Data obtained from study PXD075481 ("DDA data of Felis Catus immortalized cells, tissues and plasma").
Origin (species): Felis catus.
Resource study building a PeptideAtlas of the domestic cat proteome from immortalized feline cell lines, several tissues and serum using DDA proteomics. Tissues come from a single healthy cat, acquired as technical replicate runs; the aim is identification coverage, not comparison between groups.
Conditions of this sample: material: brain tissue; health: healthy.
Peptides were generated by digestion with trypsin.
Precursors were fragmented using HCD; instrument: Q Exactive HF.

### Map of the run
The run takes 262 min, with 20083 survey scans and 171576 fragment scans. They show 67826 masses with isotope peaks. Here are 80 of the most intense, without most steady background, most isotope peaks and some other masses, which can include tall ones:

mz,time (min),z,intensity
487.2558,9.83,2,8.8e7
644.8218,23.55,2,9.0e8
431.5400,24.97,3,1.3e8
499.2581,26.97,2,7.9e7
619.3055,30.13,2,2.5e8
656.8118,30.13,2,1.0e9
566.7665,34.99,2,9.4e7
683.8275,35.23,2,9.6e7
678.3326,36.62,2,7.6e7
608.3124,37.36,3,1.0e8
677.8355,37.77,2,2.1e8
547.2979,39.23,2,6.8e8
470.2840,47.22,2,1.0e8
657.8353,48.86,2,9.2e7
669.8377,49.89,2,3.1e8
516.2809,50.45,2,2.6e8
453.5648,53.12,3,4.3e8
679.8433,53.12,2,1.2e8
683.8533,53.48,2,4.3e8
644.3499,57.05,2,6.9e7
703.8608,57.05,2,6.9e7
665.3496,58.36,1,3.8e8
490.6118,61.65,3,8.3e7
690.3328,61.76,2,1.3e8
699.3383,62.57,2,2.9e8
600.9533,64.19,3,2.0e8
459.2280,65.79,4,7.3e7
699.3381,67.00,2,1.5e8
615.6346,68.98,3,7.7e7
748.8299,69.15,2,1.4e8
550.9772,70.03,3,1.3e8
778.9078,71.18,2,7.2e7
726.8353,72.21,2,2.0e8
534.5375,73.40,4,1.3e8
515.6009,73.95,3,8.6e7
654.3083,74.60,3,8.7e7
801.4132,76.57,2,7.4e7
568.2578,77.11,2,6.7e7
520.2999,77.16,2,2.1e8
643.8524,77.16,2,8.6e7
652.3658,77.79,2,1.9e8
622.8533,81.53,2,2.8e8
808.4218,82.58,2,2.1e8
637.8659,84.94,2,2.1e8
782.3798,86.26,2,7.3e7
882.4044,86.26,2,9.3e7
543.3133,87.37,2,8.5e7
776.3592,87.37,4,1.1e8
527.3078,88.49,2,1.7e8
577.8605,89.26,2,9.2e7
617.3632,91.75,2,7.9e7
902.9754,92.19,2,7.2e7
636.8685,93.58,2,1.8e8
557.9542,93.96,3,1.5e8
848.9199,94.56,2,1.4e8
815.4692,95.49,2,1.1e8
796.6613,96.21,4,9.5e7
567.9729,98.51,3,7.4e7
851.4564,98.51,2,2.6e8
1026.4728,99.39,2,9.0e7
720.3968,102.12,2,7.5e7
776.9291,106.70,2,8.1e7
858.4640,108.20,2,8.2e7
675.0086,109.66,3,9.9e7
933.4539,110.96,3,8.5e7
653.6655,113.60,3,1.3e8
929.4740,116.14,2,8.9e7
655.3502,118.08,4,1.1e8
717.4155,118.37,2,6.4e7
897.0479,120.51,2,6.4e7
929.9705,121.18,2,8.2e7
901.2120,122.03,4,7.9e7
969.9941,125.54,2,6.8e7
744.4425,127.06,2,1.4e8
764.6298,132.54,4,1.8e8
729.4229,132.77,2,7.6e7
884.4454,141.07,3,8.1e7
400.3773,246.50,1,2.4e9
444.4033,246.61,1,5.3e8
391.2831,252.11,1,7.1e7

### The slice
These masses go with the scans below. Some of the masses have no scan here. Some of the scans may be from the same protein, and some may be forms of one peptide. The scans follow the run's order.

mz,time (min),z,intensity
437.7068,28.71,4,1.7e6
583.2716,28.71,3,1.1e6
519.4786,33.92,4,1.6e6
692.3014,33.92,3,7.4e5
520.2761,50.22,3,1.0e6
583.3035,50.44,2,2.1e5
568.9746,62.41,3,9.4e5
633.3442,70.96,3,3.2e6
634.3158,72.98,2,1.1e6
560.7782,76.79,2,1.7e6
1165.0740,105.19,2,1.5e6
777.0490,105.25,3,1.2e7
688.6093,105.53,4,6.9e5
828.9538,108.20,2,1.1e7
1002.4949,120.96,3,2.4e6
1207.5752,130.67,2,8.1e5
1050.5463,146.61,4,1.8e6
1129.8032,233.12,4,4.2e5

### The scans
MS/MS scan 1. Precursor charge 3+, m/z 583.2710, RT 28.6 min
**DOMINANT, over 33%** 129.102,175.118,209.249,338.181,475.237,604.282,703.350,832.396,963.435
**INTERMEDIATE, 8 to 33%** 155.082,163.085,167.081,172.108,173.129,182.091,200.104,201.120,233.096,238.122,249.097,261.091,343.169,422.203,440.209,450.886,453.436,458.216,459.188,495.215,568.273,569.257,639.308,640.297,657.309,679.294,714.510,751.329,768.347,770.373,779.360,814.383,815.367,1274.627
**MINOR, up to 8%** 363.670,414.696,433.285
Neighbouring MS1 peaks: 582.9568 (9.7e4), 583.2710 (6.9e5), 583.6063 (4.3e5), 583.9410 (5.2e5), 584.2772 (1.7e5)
Peptide call: QAKEEAQMEVEHYR
Match confidence: very strong, 99%
Protein: V-type proton ATPase subunit G (ATP6V1G2, A0ABI7ZCS3)
Marked peaks: 172.108 is a2; 175.118 is y1; 182.091 is b2-18; 200.104 is b2; 233.096 is ME-28 internal; 238.122 is y3(2+); 261.091 is ME internal; 338.181 is y2; 343.169 is y5-18(2+); 440.209 is b4-17; 458.216 is y3-17; 475.237 is y3; 495.215 is EVEH internal; 568.273 is b5-18; 569.257 is b5-17; 604.282 is y4; 639.308 is b6-18; 640.297 is b6-17; 657.309 is b6; 703.350 is y5; 768.347 is b7-17; 814.383 is y6-18; 815.367 is y6-17; 832.396 is y6; 963.435 is y7

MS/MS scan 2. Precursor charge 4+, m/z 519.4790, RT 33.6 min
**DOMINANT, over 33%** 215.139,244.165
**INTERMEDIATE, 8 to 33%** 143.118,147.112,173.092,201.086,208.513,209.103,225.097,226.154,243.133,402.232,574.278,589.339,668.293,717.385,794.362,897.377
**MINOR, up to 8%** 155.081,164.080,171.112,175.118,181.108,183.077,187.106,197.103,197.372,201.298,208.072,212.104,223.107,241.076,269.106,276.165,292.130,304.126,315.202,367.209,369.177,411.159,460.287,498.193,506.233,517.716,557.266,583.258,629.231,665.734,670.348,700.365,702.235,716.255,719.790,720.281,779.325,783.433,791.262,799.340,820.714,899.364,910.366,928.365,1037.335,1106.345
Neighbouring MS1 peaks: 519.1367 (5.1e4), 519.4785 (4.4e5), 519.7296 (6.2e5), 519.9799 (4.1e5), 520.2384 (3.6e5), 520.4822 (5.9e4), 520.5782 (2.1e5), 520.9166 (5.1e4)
Peptide call: LEAVSHASDMHCGYGDSAPK
Match confidence: very strong, 99%
Protein: Adenylyl cyclase-associated protein (CAP1, A0ABI8AJ08)
Marked peaks: 143.118 is AV-28 internal; 147.112 is y1; 171.112 is AV internal; 173.092 is EA-28 internal; 181.108 is HA-28 internal; 183.077 is EA-18 internal; 187.106 is VS internal; 197.103 is SH-28 internal; 201.086 is EA internal; 209.103 is HA internal; 215.139 is a2; 225.097 is SH internal; 226.154 is y2-18; 241.076 is HC internal; 243.133 is b2; 244.165 is y2; 269.106 is MH internal; 315.202 is y3; 369.177 is y7(2+); 402.232 is y4; 411.159 is HASD internal; 517.716 is y10(2+); 557.266 is y6-17; 574.278 is y6; 719.790 is y14(2+); 779.325 is y15-18(2+); 794.362 is y8; 897.377 is y9

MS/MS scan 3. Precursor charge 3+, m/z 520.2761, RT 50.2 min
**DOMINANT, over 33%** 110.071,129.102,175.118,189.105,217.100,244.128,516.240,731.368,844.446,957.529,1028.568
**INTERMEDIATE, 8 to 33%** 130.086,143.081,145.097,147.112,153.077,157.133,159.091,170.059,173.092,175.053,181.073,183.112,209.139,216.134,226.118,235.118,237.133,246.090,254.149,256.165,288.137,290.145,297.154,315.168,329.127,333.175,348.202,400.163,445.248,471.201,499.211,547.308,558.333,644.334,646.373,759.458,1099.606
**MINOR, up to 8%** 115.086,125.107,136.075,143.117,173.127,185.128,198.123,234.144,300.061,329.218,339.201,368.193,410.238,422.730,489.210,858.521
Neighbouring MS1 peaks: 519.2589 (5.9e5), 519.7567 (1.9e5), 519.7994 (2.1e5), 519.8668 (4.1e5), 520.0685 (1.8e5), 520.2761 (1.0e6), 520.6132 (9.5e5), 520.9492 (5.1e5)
Peptide call: LCAATAAILSKPEDR
Match confidence: very strong, 99%
Protein: D-dopachrome decarboxylase (DDT, M3WBD6)
Marked peaks: 115.086 is AA-28 internal; 143.081 is AA internal; 145.097 is AT-28 internal; 157.133 is AI-28 internal; 173.092 is AT internal; 175.053 is CA internal; 175.118 is y1; 185.128 is AI internal; 189.105 is a2; 198.123 is SK-18 internal; 216.134 is SK internal; 217.100 is b2; 226.118 is AAT-18 internal; 244.128 is AAT internal; 246.090 is CAA internal; 256.165 is AAI internal; 288.137 is b3; 290.145 is y2; 329.218 is LSK internal; 422.730 is y7(2+); 499.211 is y4-17; 516.240 is y4; 644.334 is y5; 731.368 is y6; 844.446 is y7; 957.529 is y8; 1028.568 is y9; 1099.606 is y10

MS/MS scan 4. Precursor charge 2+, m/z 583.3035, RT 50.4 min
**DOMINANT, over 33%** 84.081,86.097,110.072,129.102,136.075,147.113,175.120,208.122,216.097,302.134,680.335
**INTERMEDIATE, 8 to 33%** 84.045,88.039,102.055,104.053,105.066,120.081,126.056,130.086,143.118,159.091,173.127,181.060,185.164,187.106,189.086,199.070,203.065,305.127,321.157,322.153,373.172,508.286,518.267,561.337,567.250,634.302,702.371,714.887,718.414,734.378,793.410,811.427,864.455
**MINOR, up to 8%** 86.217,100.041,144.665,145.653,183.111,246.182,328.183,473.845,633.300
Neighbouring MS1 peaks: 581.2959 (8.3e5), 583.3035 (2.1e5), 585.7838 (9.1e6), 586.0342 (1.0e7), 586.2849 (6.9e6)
Peptide call: SDVALLYNDR
Match confidence: strong, 90%
Protein: Phosphodiesterase (PDE1A, A0ABI7ZAR6)
Marked peaks: 86.097 is immonium L/I; 88.039 is immonium D; 136.075 is immonium Y; 175.120 is y1; 203.065 is b2; 302.134 is b3; 373.172 is b4; 567.250 is y4; 680.335 is y5; 793.410 is y6; 864.455 is y7

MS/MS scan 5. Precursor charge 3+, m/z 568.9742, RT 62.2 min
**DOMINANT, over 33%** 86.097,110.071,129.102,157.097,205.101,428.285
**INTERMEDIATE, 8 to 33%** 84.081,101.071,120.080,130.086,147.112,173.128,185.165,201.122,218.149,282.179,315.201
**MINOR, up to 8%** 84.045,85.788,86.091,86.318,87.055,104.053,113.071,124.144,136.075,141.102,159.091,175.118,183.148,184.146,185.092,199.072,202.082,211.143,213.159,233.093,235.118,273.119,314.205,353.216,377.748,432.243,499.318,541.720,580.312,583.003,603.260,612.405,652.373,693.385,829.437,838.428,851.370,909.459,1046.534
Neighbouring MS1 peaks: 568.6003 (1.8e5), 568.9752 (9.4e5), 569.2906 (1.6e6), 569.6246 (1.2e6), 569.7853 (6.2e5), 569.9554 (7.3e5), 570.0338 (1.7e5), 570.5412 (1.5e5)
Peptide call: TMSLILHAADISHPAK
Match confidence: very strong, 99%
Protein: Phosphodiesterase (PDE1A, A0ABI7ZAR6)
Marked peaks: 84.081 is immonium K-17; 86.097 is immonium L/I; 104.053 is immonium M; 110.071 is immonium H; 129.102 is y1-18; 130.086 is y1-17; 147.112 is y1; 201.122 is y2-17; 205.101 is a2; 218.149 is y2; 233.093 is b2; 235.118 is HP internal; 314.205 is SLI internal; 315.201 is y3; 580.312 is y11(2+); 652.373 is y6; 1046.534 is y10

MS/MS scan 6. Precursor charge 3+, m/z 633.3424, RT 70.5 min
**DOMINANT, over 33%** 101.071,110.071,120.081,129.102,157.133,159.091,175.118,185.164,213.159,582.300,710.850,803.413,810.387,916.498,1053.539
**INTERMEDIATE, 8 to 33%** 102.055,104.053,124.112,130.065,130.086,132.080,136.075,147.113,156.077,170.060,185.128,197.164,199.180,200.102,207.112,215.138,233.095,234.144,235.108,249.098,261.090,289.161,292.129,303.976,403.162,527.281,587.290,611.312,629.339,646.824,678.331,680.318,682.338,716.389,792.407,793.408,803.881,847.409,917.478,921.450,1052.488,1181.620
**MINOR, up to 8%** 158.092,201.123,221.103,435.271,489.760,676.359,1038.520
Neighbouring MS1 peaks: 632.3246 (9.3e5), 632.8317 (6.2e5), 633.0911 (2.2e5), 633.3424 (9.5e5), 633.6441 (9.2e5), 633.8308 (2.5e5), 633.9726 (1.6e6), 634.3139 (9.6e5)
Peptide call: IAQSFGLQHLSSGHFLR
Match confidence: very strong, 99%
Protein: Adenylate kinase 4, mitochondrial (AK4, A0ABI7YM48)
Marked peaks: 101.071 is immonium Q; 110.071 is immonium H; 120.081 is immonium F; 157.133 is a2; 158.092 is y1-17; 175.118 is y1; 185.128 is b2; 292.129 is SFG internal; 435.271 is y3; 527.281 is y9(2+); 582.300 is y10-18(2+); 676.359 is y12(2+); 793.408 is y14(2+); 803.413 is y7; 916.498 is y8; 1181.620 is y10

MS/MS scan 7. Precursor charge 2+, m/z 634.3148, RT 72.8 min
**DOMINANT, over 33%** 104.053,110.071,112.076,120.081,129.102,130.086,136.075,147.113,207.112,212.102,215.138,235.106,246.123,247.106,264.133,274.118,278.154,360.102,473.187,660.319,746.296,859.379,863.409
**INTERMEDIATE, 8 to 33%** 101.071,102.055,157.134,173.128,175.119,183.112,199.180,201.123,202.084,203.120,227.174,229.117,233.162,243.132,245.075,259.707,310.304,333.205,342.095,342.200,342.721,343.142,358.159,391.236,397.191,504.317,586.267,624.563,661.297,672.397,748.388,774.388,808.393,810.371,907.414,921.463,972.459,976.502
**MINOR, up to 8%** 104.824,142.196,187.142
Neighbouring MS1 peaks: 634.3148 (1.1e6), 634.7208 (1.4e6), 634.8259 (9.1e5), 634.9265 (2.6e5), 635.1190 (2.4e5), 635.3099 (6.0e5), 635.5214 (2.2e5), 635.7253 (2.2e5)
Peptide call: QYLDEDLLMK
Match confidence: very strong, 99%
Protein: Secretogranin-2 (SCG2, A0ABI7XXW6)
Marked peaks: 101.071 is a1; 102.055 is immonium E; 104.053 is immonium M; 129.102 is y1-18; 130.086 is y1-17; 136.075 is immonium Y; 147.113 is y1; 264.133 is a2; 274.118 is b2-18; 278.154 is y2; 342.200 is DLL internal; 358.159 is LDE internal; 360.102 is DED internal; 391.236 is y3; 473.187 is LDED internal; 504.317 is y4; 746.296 is b6-18; 748.388 is y6; 859.379 is b7-18; 863.409 is y7; 972.459 is b8-18; 976.502 is y8

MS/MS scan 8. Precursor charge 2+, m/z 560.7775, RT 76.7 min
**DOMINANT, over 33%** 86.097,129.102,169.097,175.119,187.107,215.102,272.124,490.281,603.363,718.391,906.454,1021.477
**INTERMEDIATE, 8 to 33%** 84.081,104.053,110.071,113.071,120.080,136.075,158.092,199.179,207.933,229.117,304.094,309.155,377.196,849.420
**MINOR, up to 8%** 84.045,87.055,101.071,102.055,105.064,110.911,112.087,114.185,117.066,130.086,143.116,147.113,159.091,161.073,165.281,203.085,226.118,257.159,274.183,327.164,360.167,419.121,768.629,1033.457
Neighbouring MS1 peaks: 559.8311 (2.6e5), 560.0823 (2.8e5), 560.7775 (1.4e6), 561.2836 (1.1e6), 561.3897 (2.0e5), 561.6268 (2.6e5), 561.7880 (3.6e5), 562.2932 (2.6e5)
Peptide call: VDGMDILCVR
Match confidence: very strong, 99%
Protein: Pyruvate dehydrogenase E1 component subunit alpha (PDHA1, A0ABI7VXN4)
Marked peaks: 86.097 is immonium L/I; 104.053 is immonium M; 112.087 is immonium R-17; 158.092 is y1-17; 175.119 is y1; 187.107 is a2; 203.085 is CV internal; 215.102 is b2; 229.117 is DI internal; 257.159 is y2-17; 272.124 is b3; 304.094 is DGM internal; 360.167 is y3-17; 377.196 is y3; 419.121 is DGMD internal; 490.281 is y4; 603.363 is y5; 718.391 is y6; 906.454 is y8; 1021.477 is y9

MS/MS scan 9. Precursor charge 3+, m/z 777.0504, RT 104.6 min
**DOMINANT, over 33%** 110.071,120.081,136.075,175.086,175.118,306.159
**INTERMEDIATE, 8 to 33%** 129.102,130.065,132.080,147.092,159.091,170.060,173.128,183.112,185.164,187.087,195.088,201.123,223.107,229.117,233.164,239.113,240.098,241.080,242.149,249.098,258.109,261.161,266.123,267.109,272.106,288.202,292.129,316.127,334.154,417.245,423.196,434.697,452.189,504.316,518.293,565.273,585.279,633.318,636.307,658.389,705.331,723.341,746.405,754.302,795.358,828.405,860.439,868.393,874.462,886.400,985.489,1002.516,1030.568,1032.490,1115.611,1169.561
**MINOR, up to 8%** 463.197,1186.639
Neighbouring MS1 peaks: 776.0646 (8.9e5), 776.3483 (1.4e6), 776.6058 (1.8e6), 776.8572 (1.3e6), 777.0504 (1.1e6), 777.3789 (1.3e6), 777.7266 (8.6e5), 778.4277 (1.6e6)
Peptide call: HQADIASYQEAIQQLDTELR
Match confidence: very strong, 99%
Protein: IF rod domain-containing protein (NEFH, A0ABI7ZCU4)
Marked peaks: 110.071 is immonium H; 136.075 is immonium Y; 175.118 is y1; 201.123 is DI-28 internal; 229.117 is DI internal; 240.098 is QE-18 internal; 242.149 is IQ internal; 249.098 is b2-17; 258.109 is QE internal; 266.123 is b2; 288.202 is y2; 292.129 is YQ internal; 417.245 is y3; 434.697 is b8-18(2+); 452.189 is b4; 518.293 is y4; 565.273 is b5; 633.318 is y5; 636.307 is b6; 705.331 is b7-18; 723.341 is b7; 746.405 is y6; 868.393 is b8-18; 874.462 is y7; 886.400 is b8; 985.489 is y8-17; 1002.516 is y8; 1115.611 is y9; 1186.639 is y10

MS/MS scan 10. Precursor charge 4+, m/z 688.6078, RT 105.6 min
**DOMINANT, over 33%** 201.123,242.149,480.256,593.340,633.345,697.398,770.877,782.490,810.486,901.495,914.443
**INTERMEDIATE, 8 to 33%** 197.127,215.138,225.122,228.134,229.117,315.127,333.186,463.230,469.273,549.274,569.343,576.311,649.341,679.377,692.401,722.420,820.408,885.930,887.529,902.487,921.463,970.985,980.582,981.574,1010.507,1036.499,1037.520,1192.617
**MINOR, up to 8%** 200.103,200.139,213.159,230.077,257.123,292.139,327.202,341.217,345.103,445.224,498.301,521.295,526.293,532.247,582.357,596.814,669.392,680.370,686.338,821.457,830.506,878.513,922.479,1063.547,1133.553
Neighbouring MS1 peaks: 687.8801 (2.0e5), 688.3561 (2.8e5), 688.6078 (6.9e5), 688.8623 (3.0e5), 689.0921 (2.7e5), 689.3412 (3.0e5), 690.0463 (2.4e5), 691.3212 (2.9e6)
Peptide call: ERVLAQLLGMVC[+57.0215]DVRPQVHPNYR as its M+1 isotope
Match confidence: very strong, 99%
Protein: V-type proton ATPase subunit G (ATP6V1G2, A0ABI7ZCS3)
Marked peaks: 200.103 is AQ internal; 200.139 is QV-28 internal; 213.159 is VL internal; 228.134 is QV internal; 242.149 is QL internal; 498.301 is b4; 532.247 is y4-17; 549.274 is y4; 569.343 is b5; 633.345 is y10(2+); 679.377 is b6-18; 680.370 is b6-17; 686.338 is y5; 697.398 is b6; 770.877 is y12(2+); 782.490 is a7; 810.486 is b7; 820.408 is y13(2+); 885.930 is y14(2+); 914.443 is y15(2+); 970.985 is y16(2+); 980.582 is b9; 1010.507 is y8

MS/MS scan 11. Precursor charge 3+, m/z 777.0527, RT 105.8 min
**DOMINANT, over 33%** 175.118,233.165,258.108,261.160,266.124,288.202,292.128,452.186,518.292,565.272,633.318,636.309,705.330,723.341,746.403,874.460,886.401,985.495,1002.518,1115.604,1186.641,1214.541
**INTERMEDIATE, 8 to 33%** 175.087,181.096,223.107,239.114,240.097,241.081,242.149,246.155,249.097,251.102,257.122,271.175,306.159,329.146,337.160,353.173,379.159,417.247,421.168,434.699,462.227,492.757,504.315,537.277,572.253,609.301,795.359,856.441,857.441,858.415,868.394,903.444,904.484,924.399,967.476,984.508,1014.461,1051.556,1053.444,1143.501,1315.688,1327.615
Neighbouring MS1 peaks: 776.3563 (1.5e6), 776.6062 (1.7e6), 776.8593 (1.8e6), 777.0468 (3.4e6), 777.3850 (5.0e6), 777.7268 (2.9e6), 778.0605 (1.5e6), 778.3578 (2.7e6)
The same precursor as scan 9. Recurring here: that scan's y3, y4, y5, y6, y7, y8, y9 and y10.
Peptide call: HQADIASYQEAIQQLDTELR
Match confidence: very strong, 99%
Protein: IF rod domain-containing protein (NEFH, A0ABI7ZCU4)
Marked peaks: 175.118 is y1; 223.107 is SY-28 internal; 240.097 is QE-18 internal; 242.149 is IQ internal; 249.097 is b2-17; 251.102 is SY internal; 257.122 is QQ internal; 258.108 is QE internal; 266.124 is b2; 271.175 is y2-17; 288.202 is y2; 292.128 is YQ internal; 329.146 is QEA internal; 337.160 is b3; 379.159 is SYQ internal; 417.247 is y3; 421.168 is YQE internal; 434.699 is b8-18(2+); 452.186 is b4; 492.757 is y8-18(2+); 518.292 is y4; 537.277 is a5; 565.272 is b5; 572.253 is b10(2+); 633.318 is y5; 636.309 is b6; 705.330 is b7-18; 723.341 is b7; 746.403 is y6; 857.441 is y7-17; 868.394 is b8-18; 874.460 is y7; 886.401 is b8; 984.508 is y8-18; 985.495 is y8-17; 1002.518 is y8; 1014.461 is b9; 1115.604 is y9; 1143.501 is b10; 1186.641 is y10; 1214.541 is b11; 1315.688 is y11; 1327.615 is b12

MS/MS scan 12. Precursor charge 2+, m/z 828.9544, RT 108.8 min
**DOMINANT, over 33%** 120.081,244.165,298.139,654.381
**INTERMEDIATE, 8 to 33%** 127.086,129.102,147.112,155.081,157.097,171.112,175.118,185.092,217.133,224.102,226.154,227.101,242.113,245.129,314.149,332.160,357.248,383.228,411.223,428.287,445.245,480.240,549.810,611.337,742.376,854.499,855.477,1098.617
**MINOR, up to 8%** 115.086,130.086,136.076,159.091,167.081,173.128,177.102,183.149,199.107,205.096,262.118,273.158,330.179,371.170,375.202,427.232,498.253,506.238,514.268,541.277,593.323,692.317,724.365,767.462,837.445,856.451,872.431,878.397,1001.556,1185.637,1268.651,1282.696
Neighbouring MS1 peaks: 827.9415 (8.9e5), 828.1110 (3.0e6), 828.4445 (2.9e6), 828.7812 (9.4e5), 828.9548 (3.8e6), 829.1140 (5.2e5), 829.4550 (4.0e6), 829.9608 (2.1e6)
Peptide call: IGFGPSPFSLPEALPK
Match confidence: very strong, 99%
Protein: IF rod domain-containing protein (NEFH, A0ABI7ZCU4)
Marked peaks: 120.081 is immonium F; 127.086 is GP-28 internal; 129.102 is y1-18; 130.086 is y1-17; 147.112 is y1; 155.081 is GP internal; 157.097 is PS-28 internal; 167.081 is PS-18 internal; 171.112 is b2; 177.102 is GF-28 internal; 185.092 is PS internal; 199.107 is PE-28 internal; 205.096 is GF internal; 217.133 is PF-28 internal; 224.102 is GPS-18 internal; 226.154 is y2-18; 227.101 is PE internal; 242.113 is GPS internal; 244.165 is y2; 245.129 is PF internal; 262.118 is GFG internal; 298.139 is PEA internal; 314.149 is SPF-18 internal; 332.160 is SPF internal; 357.248 is y3; 375.202 is b4; 411.223 is LPEA internal; 428.287 is y4; 445.245 is PFSL internal; 541.277 is b6-18; 549.810 is y10(2+); 593.323 is y11(2+); 654.381 is y6; 767.462 is y7; 854.499 is y8; 872.431 is b9-18; 1001.556 is y9; 1098.617 is y10; 1185.637 is y11; 1282.696 is y12

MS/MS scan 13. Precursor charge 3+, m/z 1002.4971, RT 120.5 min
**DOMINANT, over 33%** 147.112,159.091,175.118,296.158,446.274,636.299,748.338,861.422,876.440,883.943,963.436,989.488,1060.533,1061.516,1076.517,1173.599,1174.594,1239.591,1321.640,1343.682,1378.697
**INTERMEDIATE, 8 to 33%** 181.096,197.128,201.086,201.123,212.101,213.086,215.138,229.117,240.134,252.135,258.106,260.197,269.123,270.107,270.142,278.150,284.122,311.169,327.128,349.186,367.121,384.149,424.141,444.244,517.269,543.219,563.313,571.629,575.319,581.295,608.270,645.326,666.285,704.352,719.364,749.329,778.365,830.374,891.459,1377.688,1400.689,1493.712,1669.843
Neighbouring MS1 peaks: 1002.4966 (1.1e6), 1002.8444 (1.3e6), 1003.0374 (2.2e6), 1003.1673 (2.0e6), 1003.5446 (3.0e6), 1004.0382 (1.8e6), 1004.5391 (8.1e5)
Peptide call: KSDLFQEDLYPPTAGPDAALTAEEWLK
Match confidence: very strong, 99%
Protein: Coronin (CORO1A, A0ABI7ZW80)
Marked peaks: 147.112 is y1; 159.091 is immonium W; 252.135 is PTA-18 internal; 258.106 is DAA internal; 260.197 is y2; 270.107 is GPD internal; 270.142 is PTA internal; 284.122 is PDA internal; 296.158 is b5(2+); 444.244 is b4; 446.274 is y3; 575.319 is y4; 704.352 is y5; 719.364 is b6; 876.440 is y7; 883.943 is y17(2+); 963.436 is b8; 1076.517 is b9; 1239.591 is b10; 1343.682 is y12; 1400.689 is y13; 1669.843 is y16

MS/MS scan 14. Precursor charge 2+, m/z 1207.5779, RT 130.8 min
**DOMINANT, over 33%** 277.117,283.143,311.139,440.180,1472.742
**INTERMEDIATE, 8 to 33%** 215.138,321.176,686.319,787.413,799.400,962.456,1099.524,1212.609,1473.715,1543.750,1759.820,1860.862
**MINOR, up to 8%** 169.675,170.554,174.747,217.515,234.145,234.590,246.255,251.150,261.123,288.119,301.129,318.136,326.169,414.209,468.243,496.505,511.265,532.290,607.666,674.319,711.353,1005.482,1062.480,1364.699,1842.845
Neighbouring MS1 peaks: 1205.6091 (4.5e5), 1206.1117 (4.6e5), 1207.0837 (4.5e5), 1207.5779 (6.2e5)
Peptide call: YFEITSEAPYLHYLSMFSSK as its M+1 isotope
Match confidence: very strong, 99%
Protein: Coronin (CORO1A, A0ABI7ZW80)
Marked peaks: 215.138 is IT internal; 234.145 is y2; 251.150 is LH internal; 261.123 is PY internal; 277.117 is FE internal; 283.143 is a2; 288.119 is SEA internal; 301.129 is HY internal; 311.139 is b2; 321.176 is y3; 440.180 is b3; 468.243 is y4; 511.265 is PYLH internal; 686.319 is y6; 787.413 is PYLHYL internal; 799.400 is y7; 962.456 is y8; 1099.524 is y9; 1212.609 is y10; 1472.742 is y12; 1543.750 is y13; 1759.820 is y15; 1842.845 is y16-18; 1860.862 is y16

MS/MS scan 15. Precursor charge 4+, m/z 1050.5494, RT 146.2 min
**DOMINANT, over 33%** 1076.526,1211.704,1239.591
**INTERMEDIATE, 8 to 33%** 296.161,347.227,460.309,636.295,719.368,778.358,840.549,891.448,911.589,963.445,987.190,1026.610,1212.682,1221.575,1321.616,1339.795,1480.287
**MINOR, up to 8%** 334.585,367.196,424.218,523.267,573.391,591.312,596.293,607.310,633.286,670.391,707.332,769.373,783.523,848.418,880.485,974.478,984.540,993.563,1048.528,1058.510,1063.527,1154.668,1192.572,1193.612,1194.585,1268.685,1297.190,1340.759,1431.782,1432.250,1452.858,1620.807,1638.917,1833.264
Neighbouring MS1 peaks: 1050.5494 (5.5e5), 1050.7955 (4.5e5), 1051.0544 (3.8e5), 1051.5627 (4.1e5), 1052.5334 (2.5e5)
Peptide call: KSDLFQEDLYPPTAGPDAALTAEEWLKGQDAGPLLISLK as its M+1 isotope
Match confidence: very strong, 99%
Protein: Coronin (CORO1A, A0ABI7ZW80)
Marked peaks: 296.161 is b5(2+); 347.227 is y3; 367.196 is PPTA internal; 424.218 is PPTAG internal; 460.309 is y4; 573.391 is y5; 591.312 is b5; 670.391 is y13(2+); 719.368 is b6; 783.523 is y7; 840.549 is y8; 848.418 is b7; 911.589 is y9; 963.445 is b8; 984.540 is y18(2+); 987.190 is y29(3+); 1026.610 is y10; 1048.528 is a9; 1058.510 is b9-18; 1076.526 is b9; 1154.668 is y11; 1211.704 is y12; 1221.575 is b10-18; 1239.591 is b10; 1268.685 is y24(2+); 1297.190 is y25(2+); 1339.795 is y13; 1431.782 is y28(2+); 1452.858 is y14; 1480.287 is y29(2+)

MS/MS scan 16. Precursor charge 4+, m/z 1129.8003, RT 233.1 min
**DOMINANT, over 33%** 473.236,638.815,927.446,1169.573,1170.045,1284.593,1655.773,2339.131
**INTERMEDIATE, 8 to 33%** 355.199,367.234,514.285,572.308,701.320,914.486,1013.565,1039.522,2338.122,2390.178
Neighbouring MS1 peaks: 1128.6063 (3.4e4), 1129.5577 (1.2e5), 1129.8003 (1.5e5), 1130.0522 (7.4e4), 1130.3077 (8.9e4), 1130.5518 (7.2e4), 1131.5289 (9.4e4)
Peptide call: AVTLEAPFLDVLNTMMDTTLPLTLEELEEWGNPSSDEKHK as its M+2 isotope
Match confidence: very weak, 35%
Runners-up: AVTLEAPFLDVLN[+0.9840]TMMDTTLPLTLEELEEWGNPSSDEKHK as its M+1 isotope (very weak, 25%)
Either deamidation, or the instrument picked a heavier isotope.
Protein: Prolyl endopeptidase (PREPL, A0ABI7XZ25), if the peptide is right
Marked peaks (best match): 367.234 is b4-18; 473.236 is PFLD internal; 514.285 is b5; 572.308 is PFLDV internal; 927.446 is y8; 1169.573 is y20(2+); 1284.593 is y11; 1655.773 is y14; 2338.122 is y20; 2339.131 is y20 M+1

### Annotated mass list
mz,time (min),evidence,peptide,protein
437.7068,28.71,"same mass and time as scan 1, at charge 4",QAKEEAQMEVEHYR,ATP6V1G2
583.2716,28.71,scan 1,QAKEEAQMEVEHYR,ATP6V1G2
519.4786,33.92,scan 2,LEAVSHASDMHCGYGDSAPK,CAP1
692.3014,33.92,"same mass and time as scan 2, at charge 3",LEAVSHASDMHCGYGDSAPK,CAP1
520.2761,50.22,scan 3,LCAATAAILSKPEDR,DDT
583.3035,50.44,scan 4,SDVALLYNDR,PDE1A
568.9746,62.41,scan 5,TMSLILHAADISHPAK,PDE1A
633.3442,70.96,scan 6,IAQSFGLQHLSSGHFLR,AK4
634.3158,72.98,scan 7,QYLDEDLLMK,SCG2
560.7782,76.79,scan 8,VDGMDILCVR,PDHA1
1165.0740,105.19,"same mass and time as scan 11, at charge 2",HQADIASYQEAIQQLDTELR,NEFH
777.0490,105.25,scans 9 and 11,HQADIASYQEAIQQLDTELR,NEFH
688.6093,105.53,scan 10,ERVLAQLLGMVC[+57.0215]DVRPQVHPNYR as its M+1 isotope,ATP6V1G2
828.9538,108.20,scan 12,IGFGPSPFSLPEALPK,NEFH
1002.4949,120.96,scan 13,KSDLFQEDLYPPTAGPDAALTAEEWLK,CORO1A
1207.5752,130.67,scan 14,YFEITSEAPYLHYLSMFSSK as its M+1 isotope,CORO1A
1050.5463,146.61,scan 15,KSDLFQEDLYPPTAGPDAALTAEEWLKGQDAGPLLISLK as its M+1 isotope,CORO1A
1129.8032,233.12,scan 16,AVTLEAPFLDVLNTMMDTTLPLTLEELEEWGNPSSDEKHK as its M+2 isotope (only a guess),"PREPL, if the peptide is right"

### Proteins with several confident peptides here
- Scans 1 and 10: 2 peptides of V-type proton ATPase subunit G (ATP6V1G2, A0ABI7ZCS3). These scans cover residues 75-88 and 133-155 of its 158 residues.
- Scans 4 and 5: 2 peptides of Phosphodiesterase (PDE1A, A0ABI7ZAR6). These scans cover residues 276-285 and 357-372 of its 545 residues.
- Scans 9, 11 and 12: 2 peptides of IF rod domain-containing protein (NEFH, A0ABI7ZCU4). These scans cover residues 350-369 and 410-425 of its 1098 residues.
- Scans 13, 14 and 15: 3 peptides of Coronin (CORO1A, A0ABI7ZW80). These scans cover residues 307-326 and 368-406 of its 474 residues.